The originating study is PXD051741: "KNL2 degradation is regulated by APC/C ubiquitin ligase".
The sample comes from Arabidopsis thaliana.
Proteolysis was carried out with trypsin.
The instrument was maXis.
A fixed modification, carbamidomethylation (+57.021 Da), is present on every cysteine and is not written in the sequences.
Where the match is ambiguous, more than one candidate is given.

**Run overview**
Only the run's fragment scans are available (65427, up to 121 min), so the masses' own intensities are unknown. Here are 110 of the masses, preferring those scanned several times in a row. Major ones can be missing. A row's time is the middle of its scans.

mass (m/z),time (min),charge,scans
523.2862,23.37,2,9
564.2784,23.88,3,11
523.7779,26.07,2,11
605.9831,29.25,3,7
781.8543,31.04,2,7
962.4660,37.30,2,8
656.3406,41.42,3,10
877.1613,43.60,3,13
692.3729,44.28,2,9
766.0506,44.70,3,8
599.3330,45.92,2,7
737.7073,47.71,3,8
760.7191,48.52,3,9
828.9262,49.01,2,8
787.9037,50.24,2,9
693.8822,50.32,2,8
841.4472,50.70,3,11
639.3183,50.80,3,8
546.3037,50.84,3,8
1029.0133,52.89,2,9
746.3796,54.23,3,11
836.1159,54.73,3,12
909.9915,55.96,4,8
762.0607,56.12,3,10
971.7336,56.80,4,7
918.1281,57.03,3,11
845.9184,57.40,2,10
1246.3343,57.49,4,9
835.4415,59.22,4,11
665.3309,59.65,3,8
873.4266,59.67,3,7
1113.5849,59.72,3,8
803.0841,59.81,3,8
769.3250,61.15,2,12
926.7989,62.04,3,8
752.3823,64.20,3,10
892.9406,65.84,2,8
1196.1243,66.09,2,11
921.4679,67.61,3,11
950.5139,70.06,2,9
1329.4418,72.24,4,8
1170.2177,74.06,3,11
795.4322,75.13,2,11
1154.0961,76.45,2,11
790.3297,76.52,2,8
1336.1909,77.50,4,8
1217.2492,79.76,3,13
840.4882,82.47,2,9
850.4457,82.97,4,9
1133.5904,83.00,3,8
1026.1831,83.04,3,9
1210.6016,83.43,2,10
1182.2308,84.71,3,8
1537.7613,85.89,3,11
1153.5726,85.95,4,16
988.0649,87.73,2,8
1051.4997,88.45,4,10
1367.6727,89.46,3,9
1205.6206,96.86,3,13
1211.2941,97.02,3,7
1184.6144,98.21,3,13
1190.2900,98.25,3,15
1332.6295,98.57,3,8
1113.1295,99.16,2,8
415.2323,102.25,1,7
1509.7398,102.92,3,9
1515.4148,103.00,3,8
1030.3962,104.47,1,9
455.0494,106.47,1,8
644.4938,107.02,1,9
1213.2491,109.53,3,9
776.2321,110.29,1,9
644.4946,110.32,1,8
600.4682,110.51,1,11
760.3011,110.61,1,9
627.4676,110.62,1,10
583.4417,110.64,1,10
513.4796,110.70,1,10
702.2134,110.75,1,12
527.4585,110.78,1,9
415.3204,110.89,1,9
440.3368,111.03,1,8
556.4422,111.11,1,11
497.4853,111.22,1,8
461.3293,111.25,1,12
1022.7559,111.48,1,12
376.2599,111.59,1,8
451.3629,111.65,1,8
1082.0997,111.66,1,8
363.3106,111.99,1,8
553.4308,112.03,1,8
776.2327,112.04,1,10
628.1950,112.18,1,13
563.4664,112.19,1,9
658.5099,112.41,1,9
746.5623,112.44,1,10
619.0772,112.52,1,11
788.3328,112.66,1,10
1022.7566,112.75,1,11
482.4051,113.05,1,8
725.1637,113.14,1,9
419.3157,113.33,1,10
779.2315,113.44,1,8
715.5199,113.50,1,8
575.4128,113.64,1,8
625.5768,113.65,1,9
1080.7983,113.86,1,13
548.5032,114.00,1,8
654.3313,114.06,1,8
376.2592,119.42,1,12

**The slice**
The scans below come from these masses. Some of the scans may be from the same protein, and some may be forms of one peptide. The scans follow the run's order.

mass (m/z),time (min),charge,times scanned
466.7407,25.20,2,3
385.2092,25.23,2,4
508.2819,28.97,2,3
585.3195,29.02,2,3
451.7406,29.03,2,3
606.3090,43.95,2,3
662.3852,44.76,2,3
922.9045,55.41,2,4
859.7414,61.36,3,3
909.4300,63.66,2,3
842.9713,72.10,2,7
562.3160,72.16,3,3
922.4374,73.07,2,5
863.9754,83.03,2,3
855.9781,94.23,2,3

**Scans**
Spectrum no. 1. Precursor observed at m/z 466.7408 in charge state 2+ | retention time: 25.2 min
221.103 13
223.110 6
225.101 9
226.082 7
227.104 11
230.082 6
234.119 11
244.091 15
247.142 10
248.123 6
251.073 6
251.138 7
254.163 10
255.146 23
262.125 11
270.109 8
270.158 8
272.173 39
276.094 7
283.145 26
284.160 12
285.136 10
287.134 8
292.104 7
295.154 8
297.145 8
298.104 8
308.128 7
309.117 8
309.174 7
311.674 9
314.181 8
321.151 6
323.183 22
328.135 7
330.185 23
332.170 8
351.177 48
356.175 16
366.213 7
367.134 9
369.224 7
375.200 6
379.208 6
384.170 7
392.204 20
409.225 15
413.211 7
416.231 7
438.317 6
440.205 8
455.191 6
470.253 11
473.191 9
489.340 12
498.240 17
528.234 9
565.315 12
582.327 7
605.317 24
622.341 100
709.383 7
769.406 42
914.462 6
Leading candidate: YFGGVHPR
Est. probability: 99%
Next best: none
Source protein: Nitrate reductase [NADH] 2 (NIA2, P11035)
Explained peaks:
mz,ion
255.146,y2-NH3
272.173,y2
283.145,a2
311.674,y6++
351.177,internal GGVH
392.204,y3-NH3
409.225,y3
565.315,y5
605.317,y6-NH3
622.341,y6
769.406,y7

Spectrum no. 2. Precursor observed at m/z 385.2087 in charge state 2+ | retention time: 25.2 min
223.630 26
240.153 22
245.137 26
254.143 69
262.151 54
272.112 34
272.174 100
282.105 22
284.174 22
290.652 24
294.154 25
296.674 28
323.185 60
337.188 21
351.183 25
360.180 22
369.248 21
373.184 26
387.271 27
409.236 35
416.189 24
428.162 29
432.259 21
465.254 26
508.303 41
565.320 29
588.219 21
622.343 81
Against scan 1, this peptide measures about 163.06 Da lighter. Shared peaks include scan 1's y2, y3, y5 and y6.
Leading candidate: FGGVHPR
Est. probability: 99%
Next best: none
Source protein: Nitrate reductase [NADH] 2 (NIA2, P11035)
Explained peaks:
mz,ion
272.174,y2
351.183,internal GGVH
409.236,y3
508.303,y4
565.320,y5
622.343,y6

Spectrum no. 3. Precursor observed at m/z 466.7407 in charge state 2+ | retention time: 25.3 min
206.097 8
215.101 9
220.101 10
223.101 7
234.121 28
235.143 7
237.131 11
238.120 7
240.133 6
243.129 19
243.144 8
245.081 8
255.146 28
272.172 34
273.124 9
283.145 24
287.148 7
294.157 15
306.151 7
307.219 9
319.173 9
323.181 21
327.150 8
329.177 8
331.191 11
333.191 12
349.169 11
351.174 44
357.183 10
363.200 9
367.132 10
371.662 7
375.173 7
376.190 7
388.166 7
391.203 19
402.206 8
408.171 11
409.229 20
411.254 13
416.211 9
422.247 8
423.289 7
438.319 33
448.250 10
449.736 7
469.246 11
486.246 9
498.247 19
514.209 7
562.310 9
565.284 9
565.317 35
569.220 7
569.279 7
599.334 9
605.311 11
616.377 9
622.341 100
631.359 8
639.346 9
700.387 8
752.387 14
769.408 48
The same precursor as scan 1 and at about the same time. The peaks in common include that scan's y2, y3, y5, y6 and y7.
Leading candidate: YFGGVHPR
Est. probability: 99%
Next best: none
Source protein: Nitrate reductase [NADH] 2 (NIA2, P11035)
Explained peaks:
mz,ion
255.146,y2-NH3
272.172,y2
283.145,a2
294.157,internal GVH
351.174,internal GGVH
409.229,y3
565.317,y5
605.311,y6-NH3
622.341,y6
752.387,y7-NH3
769.408,y7

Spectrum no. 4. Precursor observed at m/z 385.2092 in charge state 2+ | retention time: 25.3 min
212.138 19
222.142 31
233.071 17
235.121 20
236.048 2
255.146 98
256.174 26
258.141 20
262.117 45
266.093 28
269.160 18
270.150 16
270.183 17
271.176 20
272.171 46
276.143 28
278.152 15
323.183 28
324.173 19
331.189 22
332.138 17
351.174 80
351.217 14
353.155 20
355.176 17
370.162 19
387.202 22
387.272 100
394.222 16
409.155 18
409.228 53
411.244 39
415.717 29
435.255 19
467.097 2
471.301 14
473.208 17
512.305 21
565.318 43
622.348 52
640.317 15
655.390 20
Same precursor as scan 2 and at about the same time. Shared peaks include that scan's y2, y3, y5 and y6.
Leading candidate: FGGVHPR
Est. probability: 95%
Next best: none
Source protein: Nitrate reductase [NADH] 2 (NIA2, P11035)
Explained peaks:
mz,ion
255.146,y2-NH3
262.117,b3
272.171,y2
351.174,internal GGVH
409.228,y3
565.318,y5
622.348,y6

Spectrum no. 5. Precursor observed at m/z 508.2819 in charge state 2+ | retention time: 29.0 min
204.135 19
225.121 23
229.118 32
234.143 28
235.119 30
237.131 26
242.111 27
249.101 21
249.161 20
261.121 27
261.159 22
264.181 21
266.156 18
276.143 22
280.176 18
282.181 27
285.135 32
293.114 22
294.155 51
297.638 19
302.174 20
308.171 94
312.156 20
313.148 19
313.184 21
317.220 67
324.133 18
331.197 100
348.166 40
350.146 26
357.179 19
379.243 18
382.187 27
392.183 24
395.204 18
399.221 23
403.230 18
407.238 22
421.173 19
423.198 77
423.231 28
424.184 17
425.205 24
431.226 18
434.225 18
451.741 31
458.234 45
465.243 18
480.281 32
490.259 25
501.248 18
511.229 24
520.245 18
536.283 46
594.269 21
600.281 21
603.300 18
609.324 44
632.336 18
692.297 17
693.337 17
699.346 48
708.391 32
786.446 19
Leading candidate: LGHVEYLGK
Est. probability: 99%
Next best: none
Source protein: Nitrate reductase [NADH] 2 (NIA2, P11035)
Explained peaks:
mz,ion
204.135,y2
280.176,a3
294.155,internal GHV
308.171,b3
317.220,y3
379.243,a4
392.183,internal VEY
407.238,b4
423.198,internal GHVE
423.231,y7++
451.741,y8++
480.281,y4
536.283,b5
609.324,y5
699.346,b6
708.391,y6

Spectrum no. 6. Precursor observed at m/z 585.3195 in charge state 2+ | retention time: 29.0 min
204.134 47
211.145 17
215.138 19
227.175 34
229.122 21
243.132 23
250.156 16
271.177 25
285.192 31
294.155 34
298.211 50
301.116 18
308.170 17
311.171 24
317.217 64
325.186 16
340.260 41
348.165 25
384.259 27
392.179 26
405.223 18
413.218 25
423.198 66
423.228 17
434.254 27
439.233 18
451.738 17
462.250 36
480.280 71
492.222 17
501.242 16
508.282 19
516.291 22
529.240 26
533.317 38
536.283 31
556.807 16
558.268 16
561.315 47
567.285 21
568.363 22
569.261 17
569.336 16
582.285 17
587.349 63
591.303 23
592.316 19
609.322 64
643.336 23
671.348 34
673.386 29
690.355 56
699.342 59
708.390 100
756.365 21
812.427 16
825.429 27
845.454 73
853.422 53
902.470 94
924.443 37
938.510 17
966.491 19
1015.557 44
Compared with scan 5, this peptide measures about 154.08 Da heavier. Shared peaks include scan 5's y2, y3, y4, y5, y6, y7++ and y8++. Moved by the same mass: scan 5's b3 to 462.250 (b5 here), b4 to 561.315 (b6 here), b5 to 690.355 (b7 here), b6 to 853.422 (b8 here).
Leading candidate: GPLGHVEYLGK
Est. probability: 99%
Next best: none
Source protein: Nitrate reductase [NADH] 2 (NIA2, P11035)
Explained peaks:
mz,ion
204.134,y2
211.145,internal PL
250.156,b3-H2O
294.155,internal GHV
308.170,internal LGH
317.217,y3
325.186,b4
392.179,internal VEY
405.223,internal PLGH
423.198,internal GHVE
423.228,y7++
451.738,y8++
462.250,b5
480.280,y4
508.282,y9++
529.240,internal HVEY
533.317,a6
556.807,y10++
561.315,b6
609.322,y5
690.355,b7
708.390,y6
825.429,a8
845.454,y7
853.422,b8
902.470,y8
1015.557,y9

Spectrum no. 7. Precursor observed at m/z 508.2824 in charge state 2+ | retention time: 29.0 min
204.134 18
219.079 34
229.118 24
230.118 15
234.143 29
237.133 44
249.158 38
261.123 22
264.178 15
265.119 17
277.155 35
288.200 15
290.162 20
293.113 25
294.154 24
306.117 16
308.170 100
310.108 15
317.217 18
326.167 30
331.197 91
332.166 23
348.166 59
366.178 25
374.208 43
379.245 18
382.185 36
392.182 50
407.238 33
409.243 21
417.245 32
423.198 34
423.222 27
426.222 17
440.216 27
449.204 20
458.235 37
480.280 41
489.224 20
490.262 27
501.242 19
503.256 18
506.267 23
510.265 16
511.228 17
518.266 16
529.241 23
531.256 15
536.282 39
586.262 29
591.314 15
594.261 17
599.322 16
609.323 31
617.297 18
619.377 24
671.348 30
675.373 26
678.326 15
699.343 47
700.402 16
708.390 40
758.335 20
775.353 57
Same precursor as scan 5 and at about the same time. The peaks in common include that scan's b4, b5, b6, y2, y3, y4, y5 and y6.
Leading candidate: LGHVEYLGK
Est. probability: 99%
Next best: none
Source protein: Nitrate reductase [NADH] 2 (NIA2, P11035)
Explained peaks:
mz,ion
204.134,y2
290.162,b3-H2O
294.154,internal GHV
308.170,b3
317.217,y3
348.166,internal HVE-H2O
366.178,internal HVE
379.245,a4
392.182,internal VEY
407.238,b4
423.198,internal GHVE
426.222,b8-H2O++
480.280,y4
518.266,b5-H2O
529.241,internal HVEY
536.282,b5
591.314,y5-H2O
609.323,y5
671.348,a6
699.343,b6
708.390,y6

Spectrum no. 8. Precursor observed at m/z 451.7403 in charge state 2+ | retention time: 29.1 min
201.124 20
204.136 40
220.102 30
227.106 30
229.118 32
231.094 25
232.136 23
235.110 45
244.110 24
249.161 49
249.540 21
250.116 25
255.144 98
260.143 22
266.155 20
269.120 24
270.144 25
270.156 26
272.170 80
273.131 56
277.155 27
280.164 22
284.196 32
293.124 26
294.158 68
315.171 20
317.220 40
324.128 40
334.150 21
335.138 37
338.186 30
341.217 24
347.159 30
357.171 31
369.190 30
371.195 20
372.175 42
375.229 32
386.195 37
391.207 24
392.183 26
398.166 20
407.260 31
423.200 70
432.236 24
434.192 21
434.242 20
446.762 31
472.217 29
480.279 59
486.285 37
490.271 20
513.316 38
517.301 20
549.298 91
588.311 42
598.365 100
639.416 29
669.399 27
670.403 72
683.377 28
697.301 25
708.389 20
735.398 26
Against scan 5, the neutral mass is about 113.08 Da lighter. The peaks in common include scan 5's y2, y3, y4 and y6. Moved by the same mass: that scan's b4 to 294.158 (b3 here), b5 to 423.200 (b4 here).
Leading candidate: GHVEYLGK
Est. probability: 60%
Next best: another sequence or form [40%]
Source protein: Nitrate reductase [NADH] 2 (NIA2, P11035), if the peptide is right
Explained peaks:
mz,ion
204.136,y2
294.158,b3
317.220,y3
423.200,b4
480.279,y4
708.389,y6

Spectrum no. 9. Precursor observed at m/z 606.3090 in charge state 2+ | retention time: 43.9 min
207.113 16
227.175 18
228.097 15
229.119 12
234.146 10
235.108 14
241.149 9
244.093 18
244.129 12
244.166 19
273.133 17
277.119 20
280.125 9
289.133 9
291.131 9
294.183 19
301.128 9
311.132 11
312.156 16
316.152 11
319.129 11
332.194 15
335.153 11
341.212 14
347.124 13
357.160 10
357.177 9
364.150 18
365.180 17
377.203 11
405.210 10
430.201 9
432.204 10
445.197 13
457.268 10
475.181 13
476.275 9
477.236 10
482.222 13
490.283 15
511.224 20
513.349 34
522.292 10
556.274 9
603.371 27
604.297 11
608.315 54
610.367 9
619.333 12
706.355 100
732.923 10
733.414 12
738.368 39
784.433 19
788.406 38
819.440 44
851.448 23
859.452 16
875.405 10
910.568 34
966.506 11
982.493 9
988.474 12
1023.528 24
Leading candidate: STGFISEAIMR
Est. probability: 99%
Next best: none
Source protein: Nitrate reductase [NADH] 2 (NIA2, P11035)
Explained peaks:
mz,ion
228.097,b3-H2O
289.133,y2-NH3
477.236,internal FISE
490.283,y4
706.355,y6
819.440,y7
966.506,y8
1023.528,y9

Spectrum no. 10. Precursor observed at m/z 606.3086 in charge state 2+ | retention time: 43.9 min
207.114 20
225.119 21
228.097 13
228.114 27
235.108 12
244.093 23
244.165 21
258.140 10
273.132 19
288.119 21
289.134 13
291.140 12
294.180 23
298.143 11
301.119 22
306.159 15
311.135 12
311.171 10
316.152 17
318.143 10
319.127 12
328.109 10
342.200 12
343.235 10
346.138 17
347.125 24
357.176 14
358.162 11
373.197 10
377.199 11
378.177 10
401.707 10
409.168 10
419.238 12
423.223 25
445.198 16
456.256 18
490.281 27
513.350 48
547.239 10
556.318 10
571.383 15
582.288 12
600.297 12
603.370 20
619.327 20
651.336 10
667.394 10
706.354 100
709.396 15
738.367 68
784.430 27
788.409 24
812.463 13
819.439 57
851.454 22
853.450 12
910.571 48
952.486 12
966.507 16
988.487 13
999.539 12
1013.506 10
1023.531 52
Same precursor as scan 9 and at about the same time. The peaks in common include that scan's y4, y6, y7, y8 and y9.
Leading candidate: STGFISEAIMR
Est. probability: 99%
Next best: none
Source protein: Nitrate reductase [NADH] 2 (NIA2, P11035)
Explained peaks:
mz,ion
228.097,b3-H2O
288.119,internal SEA
289.134,y2-NH3
306.159,y2
401.707,y7-NH3++
419.238,y3
490.281,y4
619.327,y5
706.354,y6
819.439,y7
966.507,y8
1023.531,y9

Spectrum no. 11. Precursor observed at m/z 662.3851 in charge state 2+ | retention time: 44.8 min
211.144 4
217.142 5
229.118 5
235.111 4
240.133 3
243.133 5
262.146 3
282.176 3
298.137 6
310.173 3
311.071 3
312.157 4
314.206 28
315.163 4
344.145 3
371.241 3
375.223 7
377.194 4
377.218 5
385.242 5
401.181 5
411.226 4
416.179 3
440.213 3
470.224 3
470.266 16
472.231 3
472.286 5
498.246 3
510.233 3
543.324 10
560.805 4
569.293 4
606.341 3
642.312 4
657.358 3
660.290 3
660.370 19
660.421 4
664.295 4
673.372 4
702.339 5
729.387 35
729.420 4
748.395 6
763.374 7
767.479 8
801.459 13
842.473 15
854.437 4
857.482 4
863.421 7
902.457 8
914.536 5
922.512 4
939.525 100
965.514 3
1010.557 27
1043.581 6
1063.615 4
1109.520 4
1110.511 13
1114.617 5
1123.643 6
Leading candidate: SLLAPIGEATPVR
Est. probability: 99%
Next best: none
Source protein: Nitrate reductase [NADH] 2 (NIA2, P11035)
Explained peaks:
mz,ion
211.144,internal PI
314.206,b3
371.241,y3
385.242,b4
470.266,y9++
472.286,y4
543.324,y5
569.293,internal PIGEAT
729.387,y7
842.473,y8
939.525,y9
1010.557,y10
1123.643,y11

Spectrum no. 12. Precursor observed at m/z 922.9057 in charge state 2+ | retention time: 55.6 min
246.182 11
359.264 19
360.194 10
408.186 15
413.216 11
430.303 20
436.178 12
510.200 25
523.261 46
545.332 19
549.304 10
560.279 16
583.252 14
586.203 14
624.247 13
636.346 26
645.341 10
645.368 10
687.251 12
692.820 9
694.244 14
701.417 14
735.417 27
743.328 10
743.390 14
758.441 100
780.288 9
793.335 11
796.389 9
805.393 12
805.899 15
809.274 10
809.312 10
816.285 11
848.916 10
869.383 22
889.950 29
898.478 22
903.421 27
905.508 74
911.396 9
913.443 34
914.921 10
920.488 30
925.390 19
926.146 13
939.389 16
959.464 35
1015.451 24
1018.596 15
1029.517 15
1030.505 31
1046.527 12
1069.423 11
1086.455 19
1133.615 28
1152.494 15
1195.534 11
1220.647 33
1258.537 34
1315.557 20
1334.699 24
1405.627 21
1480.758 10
Leading candidate: DPEDETEMYVIYANR
Est. probability: 99%
Next best: none
Source protein: Nitrate reductase [NADH] 2 (NIA2, P11035)
Explained peaks:
mz,ion
360.194,y3
523.261,y4
586.203,b5
636.346,y5
687.251,b6
735.417,y6
743.328,y12-H2O++
816.285,b7
898.478,y7
1029.517,y8
Likely co-fragmented peptide: FSQM(ox)NSDLFGGVDAIVK (2+), giving y2 246.182, y3 359.264, y4 430.303, b4 510.200, y5 545.332, b5 624.247, y7 701.417, y8 758.441, y9 905.508, b8 939.389, y10 1018.596, b9 1086.455, y11 1133.615, y12 1220.647, y13 1334.699

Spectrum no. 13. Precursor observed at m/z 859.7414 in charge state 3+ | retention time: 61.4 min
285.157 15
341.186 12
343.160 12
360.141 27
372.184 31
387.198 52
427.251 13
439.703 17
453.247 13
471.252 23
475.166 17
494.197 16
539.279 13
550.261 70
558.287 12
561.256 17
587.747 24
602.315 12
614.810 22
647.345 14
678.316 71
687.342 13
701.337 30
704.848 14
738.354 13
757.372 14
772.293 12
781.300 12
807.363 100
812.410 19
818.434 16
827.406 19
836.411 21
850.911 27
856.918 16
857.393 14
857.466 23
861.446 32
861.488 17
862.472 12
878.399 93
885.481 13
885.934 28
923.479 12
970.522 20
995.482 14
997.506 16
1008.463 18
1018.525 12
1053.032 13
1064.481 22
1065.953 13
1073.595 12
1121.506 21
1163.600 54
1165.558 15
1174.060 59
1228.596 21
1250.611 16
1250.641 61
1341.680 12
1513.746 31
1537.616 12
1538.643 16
Leading candidate: TEEDILLREELDGWAEQYPDR
Est. probability: 99%
Next best: none
Source protein: Nitrate reductase [NADH] 2 (NIA2, P11035)
Explained peaks:
mz,ion
360.141,b3
387.198,y3
439.703,y7++
475.166,b4
550.261,y4
561.256,y9++
614.810,b10++
678.316,y5
701.337,b6
757.372,b13++
807.363,y6
878.399,y7
885.934,b15++
970.522,b8
995.482,y16++
1064.481,y8
1121.506,y9
1165.558,y19-NH3++
1174.060,y19++
1228.596,b10
1341.680,b11
1513.746,b13

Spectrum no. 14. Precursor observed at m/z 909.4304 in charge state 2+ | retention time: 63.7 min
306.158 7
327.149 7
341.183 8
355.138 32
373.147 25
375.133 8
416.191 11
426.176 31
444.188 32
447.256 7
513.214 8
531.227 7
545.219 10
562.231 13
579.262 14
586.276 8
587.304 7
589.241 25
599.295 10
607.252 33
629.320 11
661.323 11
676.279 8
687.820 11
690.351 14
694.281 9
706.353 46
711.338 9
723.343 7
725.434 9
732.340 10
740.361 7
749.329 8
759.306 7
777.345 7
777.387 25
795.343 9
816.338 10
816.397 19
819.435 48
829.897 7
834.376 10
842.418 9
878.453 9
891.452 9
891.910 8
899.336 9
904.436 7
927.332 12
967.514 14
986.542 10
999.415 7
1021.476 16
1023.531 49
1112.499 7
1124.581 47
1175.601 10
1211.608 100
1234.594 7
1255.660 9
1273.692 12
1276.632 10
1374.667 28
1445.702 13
Against scan 9, this peptide measures about 606.24 Da heavier. Recurring here: that scan's y6, y7 and y9.
Leading candidate: EGWAYSTGFISEAIMR
Est. probability: 99%
Next best: none
Source protein: Nitrate reductase [NADH] 2 (NIA2, P11035)
Explained peaks:
mz,ion
306.158,y2
355.138,b3-H2O
373.147,b3
416.191,a4
426.176,b4-H2O
444.188,b4
589.241,b5-H2O
607.252,b5
676.279,b6-H2O
694.281,b6
706.353,y6
816.397,y14++
819.435,y7
999.415,b9
1023.531,y9
1112.499,b10
1124.581,y10
1211.608,y11
1374.667,y12
1445.702,y13

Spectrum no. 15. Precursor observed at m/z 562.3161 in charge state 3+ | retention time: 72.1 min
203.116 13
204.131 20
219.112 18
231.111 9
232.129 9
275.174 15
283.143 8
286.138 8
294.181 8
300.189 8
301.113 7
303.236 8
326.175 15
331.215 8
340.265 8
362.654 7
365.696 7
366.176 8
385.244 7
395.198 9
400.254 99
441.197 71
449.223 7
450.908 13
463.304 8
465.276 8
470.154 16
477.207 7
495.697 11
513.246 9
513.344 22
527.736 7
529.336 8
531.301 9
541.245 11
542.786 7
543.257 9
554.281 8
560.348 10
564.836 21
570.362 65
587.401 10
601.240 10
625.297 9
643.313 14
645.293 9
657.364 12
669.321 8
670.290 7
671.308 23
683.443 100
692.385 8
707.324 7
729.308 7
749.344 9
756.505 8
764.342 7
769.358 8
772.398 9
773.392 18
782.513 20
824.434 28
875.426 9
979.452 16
Leading candidate: FALPVEDMVLGLPVGK
Est. probability: 99%
Next best: none
Source protein: Nitrate reductase [NADH] 2 (NIA2, P11035)
Explained peaks:
mz,ion
204.131,y2
219.112,b2
400.254,y4
441.197,internal PVED
513.344,y5
570.362,y6
657.364,b6
671.308,internal PVEDMV
683.443,y7
772.398,b7
782.513,y8

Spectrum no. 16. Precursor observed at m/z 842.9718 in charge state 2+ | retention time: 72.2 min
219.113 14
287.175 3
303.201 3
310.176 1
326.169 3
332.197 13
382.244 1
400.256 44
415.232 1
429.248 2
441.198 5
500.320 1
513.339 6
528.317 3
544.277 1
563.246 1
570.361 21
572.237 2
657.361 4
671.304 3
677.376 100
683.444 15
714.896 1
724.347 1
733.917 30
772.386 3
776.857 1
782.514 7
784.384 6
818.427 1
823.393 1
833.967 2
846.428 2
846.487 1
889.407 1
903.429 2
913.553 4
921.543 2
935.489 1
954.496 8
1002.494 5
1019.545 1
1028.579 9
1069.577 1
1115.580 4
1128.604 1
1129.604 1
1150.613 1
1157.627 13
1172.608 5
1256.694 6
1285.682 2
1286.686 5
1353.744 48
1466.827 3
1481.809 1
The same neutral mass as scan 15, in a different charge state and at about the same time. Recurring here: scan 15's b2, b6, b7, y4, y5, y6, y7 and y8.
Leading candidate: FALPVEDMVLGLPVGK
Est. probability: 99%
Next best: none
Source protein: Nitrate reductase [NADH] 2 (NIA2, P11035)
Explained peaks:
mz,ion
219.113,b2
303.201,y3
326.169,internal PVE
332.197,b3
382.244,y4-H2O
400.256,y4
429.248,b4
441.198,internal PVED
500.320,a5
513.339,y5
528.317,b5
570.361,y6
572.237,internal PVEDM
657.361,b6
671.304,internal PVEDMV
677.376,y13++
683.444,y7
733.917,y14++
772.386,b7
782.514,y8
833.967,prec-H2O++
903.429,b8
913.553,y9
1002.494,b9
1028.579,y10
1115.580,b10
1157.627,y11
1172.608,b11
1256.694,y12
1285.682,b12
1353.744,y13
1466.827,y14
1481.809,b14

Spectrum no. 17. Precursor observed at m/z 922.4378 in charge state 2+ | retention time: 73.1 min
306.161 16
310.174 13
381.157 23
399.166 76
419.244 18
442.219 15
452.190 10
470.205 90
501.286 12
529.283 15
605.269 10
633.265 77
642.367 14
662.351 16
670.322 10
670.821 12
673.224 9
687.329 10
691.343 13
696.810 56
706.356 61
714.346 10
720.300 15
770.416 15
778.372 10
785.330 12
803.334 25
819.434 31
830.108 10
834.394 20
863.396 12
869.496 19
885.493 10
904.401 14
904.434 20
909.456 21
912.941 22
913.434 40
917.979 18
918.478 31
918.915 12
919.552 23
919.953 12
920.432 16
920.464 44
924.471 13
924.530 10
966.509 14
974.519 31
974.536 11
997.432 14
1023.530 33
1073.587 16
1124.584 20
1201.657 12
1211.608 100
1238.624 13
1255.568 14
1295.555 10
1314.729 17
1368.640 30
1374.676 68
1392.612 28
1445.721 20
Compared with scan 14, this peptide measures about 26.01 Da heavier. Recurring here: scan 14's y2, y6, y7, y9, y10, y11, y12 and y13. Shifted by that mass: that scan's b3 to 399.166, b4 to 470.205, b5 to 633.265, b6 to 720.300.
Leading candidate: (+26)-EGWAYSTGFISEAIMR
Est. probability: 90%
Next best: none
Source protein: Nitrate reductase [NADH] 2 (NIA2, P11035)
Explained peaks:
mz,ion
306.161,y2
381.157,b3-H2O
399.166,b3
419.244,y3
452.190,b4-H2O
470.205,b4
605.269,a5
633.265,b5
706.356,y6
714.346,y13-H2O++
720.300,b6
803.334,b7-H2O
819.434,y7
913.434,prec-H2O++
966.509,y8
1023.530,y9
1124.584,y10
1211.608,y11
1374.676,y12
1445.721,y13

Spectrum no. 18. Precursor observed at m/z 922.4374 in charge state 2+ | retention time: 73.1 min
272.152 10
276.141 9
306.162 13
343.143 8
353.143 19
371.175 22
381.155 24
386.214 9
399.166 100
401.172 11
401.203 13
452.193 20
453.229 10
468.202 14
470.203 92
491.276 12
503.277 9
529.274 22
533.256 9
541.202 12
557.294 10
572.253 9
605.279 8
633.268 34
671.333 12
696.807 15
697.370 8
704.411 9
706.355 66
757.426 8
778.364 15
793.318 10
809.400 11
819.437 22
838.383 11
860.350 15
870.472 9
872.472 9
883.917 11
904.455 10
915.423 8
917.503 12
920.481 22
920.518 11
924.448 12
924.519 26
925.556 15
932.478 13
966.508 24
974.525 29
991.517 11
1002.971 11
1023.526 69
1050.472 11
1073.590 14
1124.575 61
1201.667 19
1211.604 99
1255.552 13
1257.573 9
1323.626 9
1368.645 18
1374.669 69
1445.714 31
The same precursor as scan 17 and at about the same time. The peaks in common include scan 17's y6, y7, y8, y9, y10, y11, y12 and y13.
Leading candidate: (+26)-EGWAYSTGFISEAIMR
Est. probability: 90%
Next best: none
Source protein: Nitrate reductase [NADH] 2 (NIA2, P11035)
Explained peaks:
mz,ion
306.162,y2
371.175,a3
381.155,b3-H2O
399.166,b3
401.203,internal ISEA
452.193,b4-H2O
470.203,b4
633.268,b5
706.355,y6
819.437,y7
860.350,b8-H2O
966.508,y8
1023.526,y9
1124.575,y10
1211.604,y11
1374.669,y12
1445.714,y13

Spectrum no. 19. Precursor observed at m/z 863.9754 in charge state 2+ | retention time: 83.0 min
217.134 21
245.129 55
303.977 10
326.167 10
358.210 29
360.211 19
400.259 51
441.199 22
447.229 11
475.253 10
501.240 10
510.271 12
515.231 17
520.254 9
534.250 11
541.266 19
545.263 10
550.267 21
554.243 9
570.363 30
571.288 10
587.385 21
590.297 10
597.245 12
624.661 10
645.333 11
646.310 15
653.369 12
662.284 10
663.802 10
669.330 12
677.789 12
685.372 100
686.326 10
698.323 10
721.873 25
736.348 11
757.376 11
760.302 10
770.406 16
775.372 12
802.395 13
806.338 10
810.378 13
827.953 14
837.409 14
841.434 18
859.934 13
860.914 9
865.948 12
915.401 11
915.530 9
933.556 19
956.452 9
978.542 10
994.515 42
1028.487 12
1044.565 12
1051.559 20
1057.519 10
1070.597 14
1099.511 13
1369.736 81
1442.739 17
Leading candidate: (+26)-FALPVEDM(ox)VLGLPVGK
Est. probability: 40%
Next best: another sequence or form [60%]
Source protein: Nitrate reductase [NADH] 2 (NIA2, P11035), if the peptide is right
Explained peaks:
mz,ion
217.134,a2
245.129,b2
358.210,b3
400.259,y4
441.199,internal PVED
570.363,y6
653.369,y13-CH4SO++
685.372,y13++
1044.565,y10
1369.736,y13

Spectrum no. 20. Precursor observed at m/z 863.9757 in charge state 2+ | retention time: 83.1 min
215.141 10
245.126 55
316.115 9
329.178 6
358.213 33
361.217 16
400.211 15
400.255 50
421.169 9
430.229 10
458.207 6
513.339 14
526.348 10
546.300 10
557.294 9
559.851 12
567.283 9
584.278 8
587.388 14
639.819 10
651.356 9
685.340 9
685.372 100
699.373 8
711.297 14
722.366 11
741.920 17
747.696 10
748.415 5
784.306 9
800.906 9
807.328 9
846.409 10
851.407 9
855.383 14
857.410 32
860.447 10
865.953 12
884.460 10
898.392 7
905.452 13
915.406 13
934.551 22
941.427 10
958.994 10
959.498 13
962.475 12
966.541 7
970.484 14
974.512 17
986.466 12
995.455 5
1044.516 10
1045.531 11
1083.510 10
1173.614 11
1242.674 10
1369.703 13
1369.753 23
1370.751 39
Leading candidate: (+26)-FALPVEDM(ox)VLGLPVGK
Est. probability: 35%
Next best: another sequence or form [65%]
Source protein: Nitrate reductase [NADH] 2 (NIA2, P11035), if the peptide is right
Explained peaks:
mz,ion
245.126,b2
358.213,b3
400.255,y4
513.339,y5
685.372,y13++
741.920,y14++
1044.516,b9
1173.614,y11
1369.753,y13

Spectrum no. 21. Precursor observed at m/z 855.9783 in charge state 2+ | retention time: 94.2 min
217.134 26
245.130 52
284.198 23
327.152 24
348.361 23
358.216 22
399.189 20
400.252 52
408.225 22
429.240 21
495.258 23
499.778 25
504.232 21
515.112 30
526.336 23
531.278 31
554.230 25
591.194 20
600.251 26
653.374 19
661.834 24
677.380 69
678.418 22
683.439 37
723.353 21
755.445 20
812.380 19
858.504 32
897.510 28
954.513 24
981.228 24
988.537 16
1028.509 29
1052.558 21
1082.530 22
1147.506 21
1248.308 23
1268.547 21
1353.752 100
Leading candidate: (+26)-FALPVEDMVLGLPVGK
Est. probability: 40%
Next best: another sequence or form [60%]
Source protein: Nitrate reductase [NADH] 2 (NIA2, P11035), if the peptide is right
Explained peaks:
mz,ion
217.134,a2
245.130,b2
284.198,internal LGL
358.216,b3
400.252,y4
677.380,y13++
683.439,y7
1028.509,b9
1353.752,y13

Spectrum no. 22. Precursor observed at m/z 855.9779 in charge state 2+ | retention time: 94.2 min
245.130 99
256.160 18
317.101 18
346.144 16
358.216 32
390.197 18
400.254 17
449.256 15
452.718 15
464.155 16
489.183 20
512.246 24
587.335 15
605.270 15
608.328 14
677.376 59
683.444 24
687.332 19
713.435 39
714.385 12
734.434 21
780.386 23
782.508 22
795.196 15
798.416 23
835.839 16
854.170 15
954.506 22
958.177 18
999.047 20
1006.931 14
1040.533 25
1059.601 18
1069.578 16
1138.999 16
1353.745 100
Leading candidate: (+26)-FALPVEDMVLGLPVGK
Est. probability: 40%
Next best: another sequence or form [60%]
Source protein: Nitrate reductase [NADH] 2 (NIA2, P11035), if the peptide is right
Explained peaks:
mz,ion
245.130,b2
346.144,internal DMV
358.216,b3
400.254,y4
677.376,y13++
683.444,y7
780.386,b7-H2O
782.508,y8
798.416,b7
1353.745,y13

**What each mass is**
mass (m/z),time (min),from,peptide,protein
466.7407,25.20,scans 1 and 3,YFGGVHPR,NIA2
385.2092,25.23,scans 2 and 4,FGGVHPR,NIA2
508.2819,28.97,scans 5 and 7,LGHVEYLGK,NIA2
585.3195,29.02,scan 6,GPLGHVEYLGK,NIA2
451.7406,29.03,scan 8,GHVEYLGK (uncertain),"NIA2, if the peptide is right"
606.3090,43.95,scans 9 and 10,STGFISEAIMR,NIA2
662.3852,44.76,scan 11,SLLAPIGEATPVR,NIA2
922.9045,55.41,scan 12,DPEDETEMYVIYANR,NIA2
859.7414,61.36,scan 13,TEEDILLREELDGWAEQYPDR,NIA2
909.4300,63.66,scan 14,EGWAYSTGFISEAIMR,NIA2
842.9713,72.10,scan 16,FALPVEDMVLGLPVGK,NIA2
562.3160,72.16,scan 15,FALPVEDMVLGLPVGK,NIA2
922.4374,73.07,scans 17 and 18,(+26)-EGWAYSTGFISEAIMR,NIA2
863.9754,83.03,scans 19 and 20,(+26)-FALPVEDM(ox)VLGLPVGK (only a guess),"NIA2, if the peptide is right"
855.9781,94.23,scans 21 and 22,(+26)-FALPVEDMVLGLPVGK (only a guess),"NIA2, if the peptide is right"

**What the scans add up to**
- Scans 1, 2, 3, 4, 5, 6, 7, 9, 10, 11, 12, 13, 14, 15, 16, 17 and 18: 10 peptides of Nitrate reductase [NADH] 2 (NIA2, P11035). These scans cover residues 640-652, 682-697, 733-740, 764-774, 811-846 and 858-873 of its 917 residues. Scans 8, 19, 20, 21 and 22 may belong here too.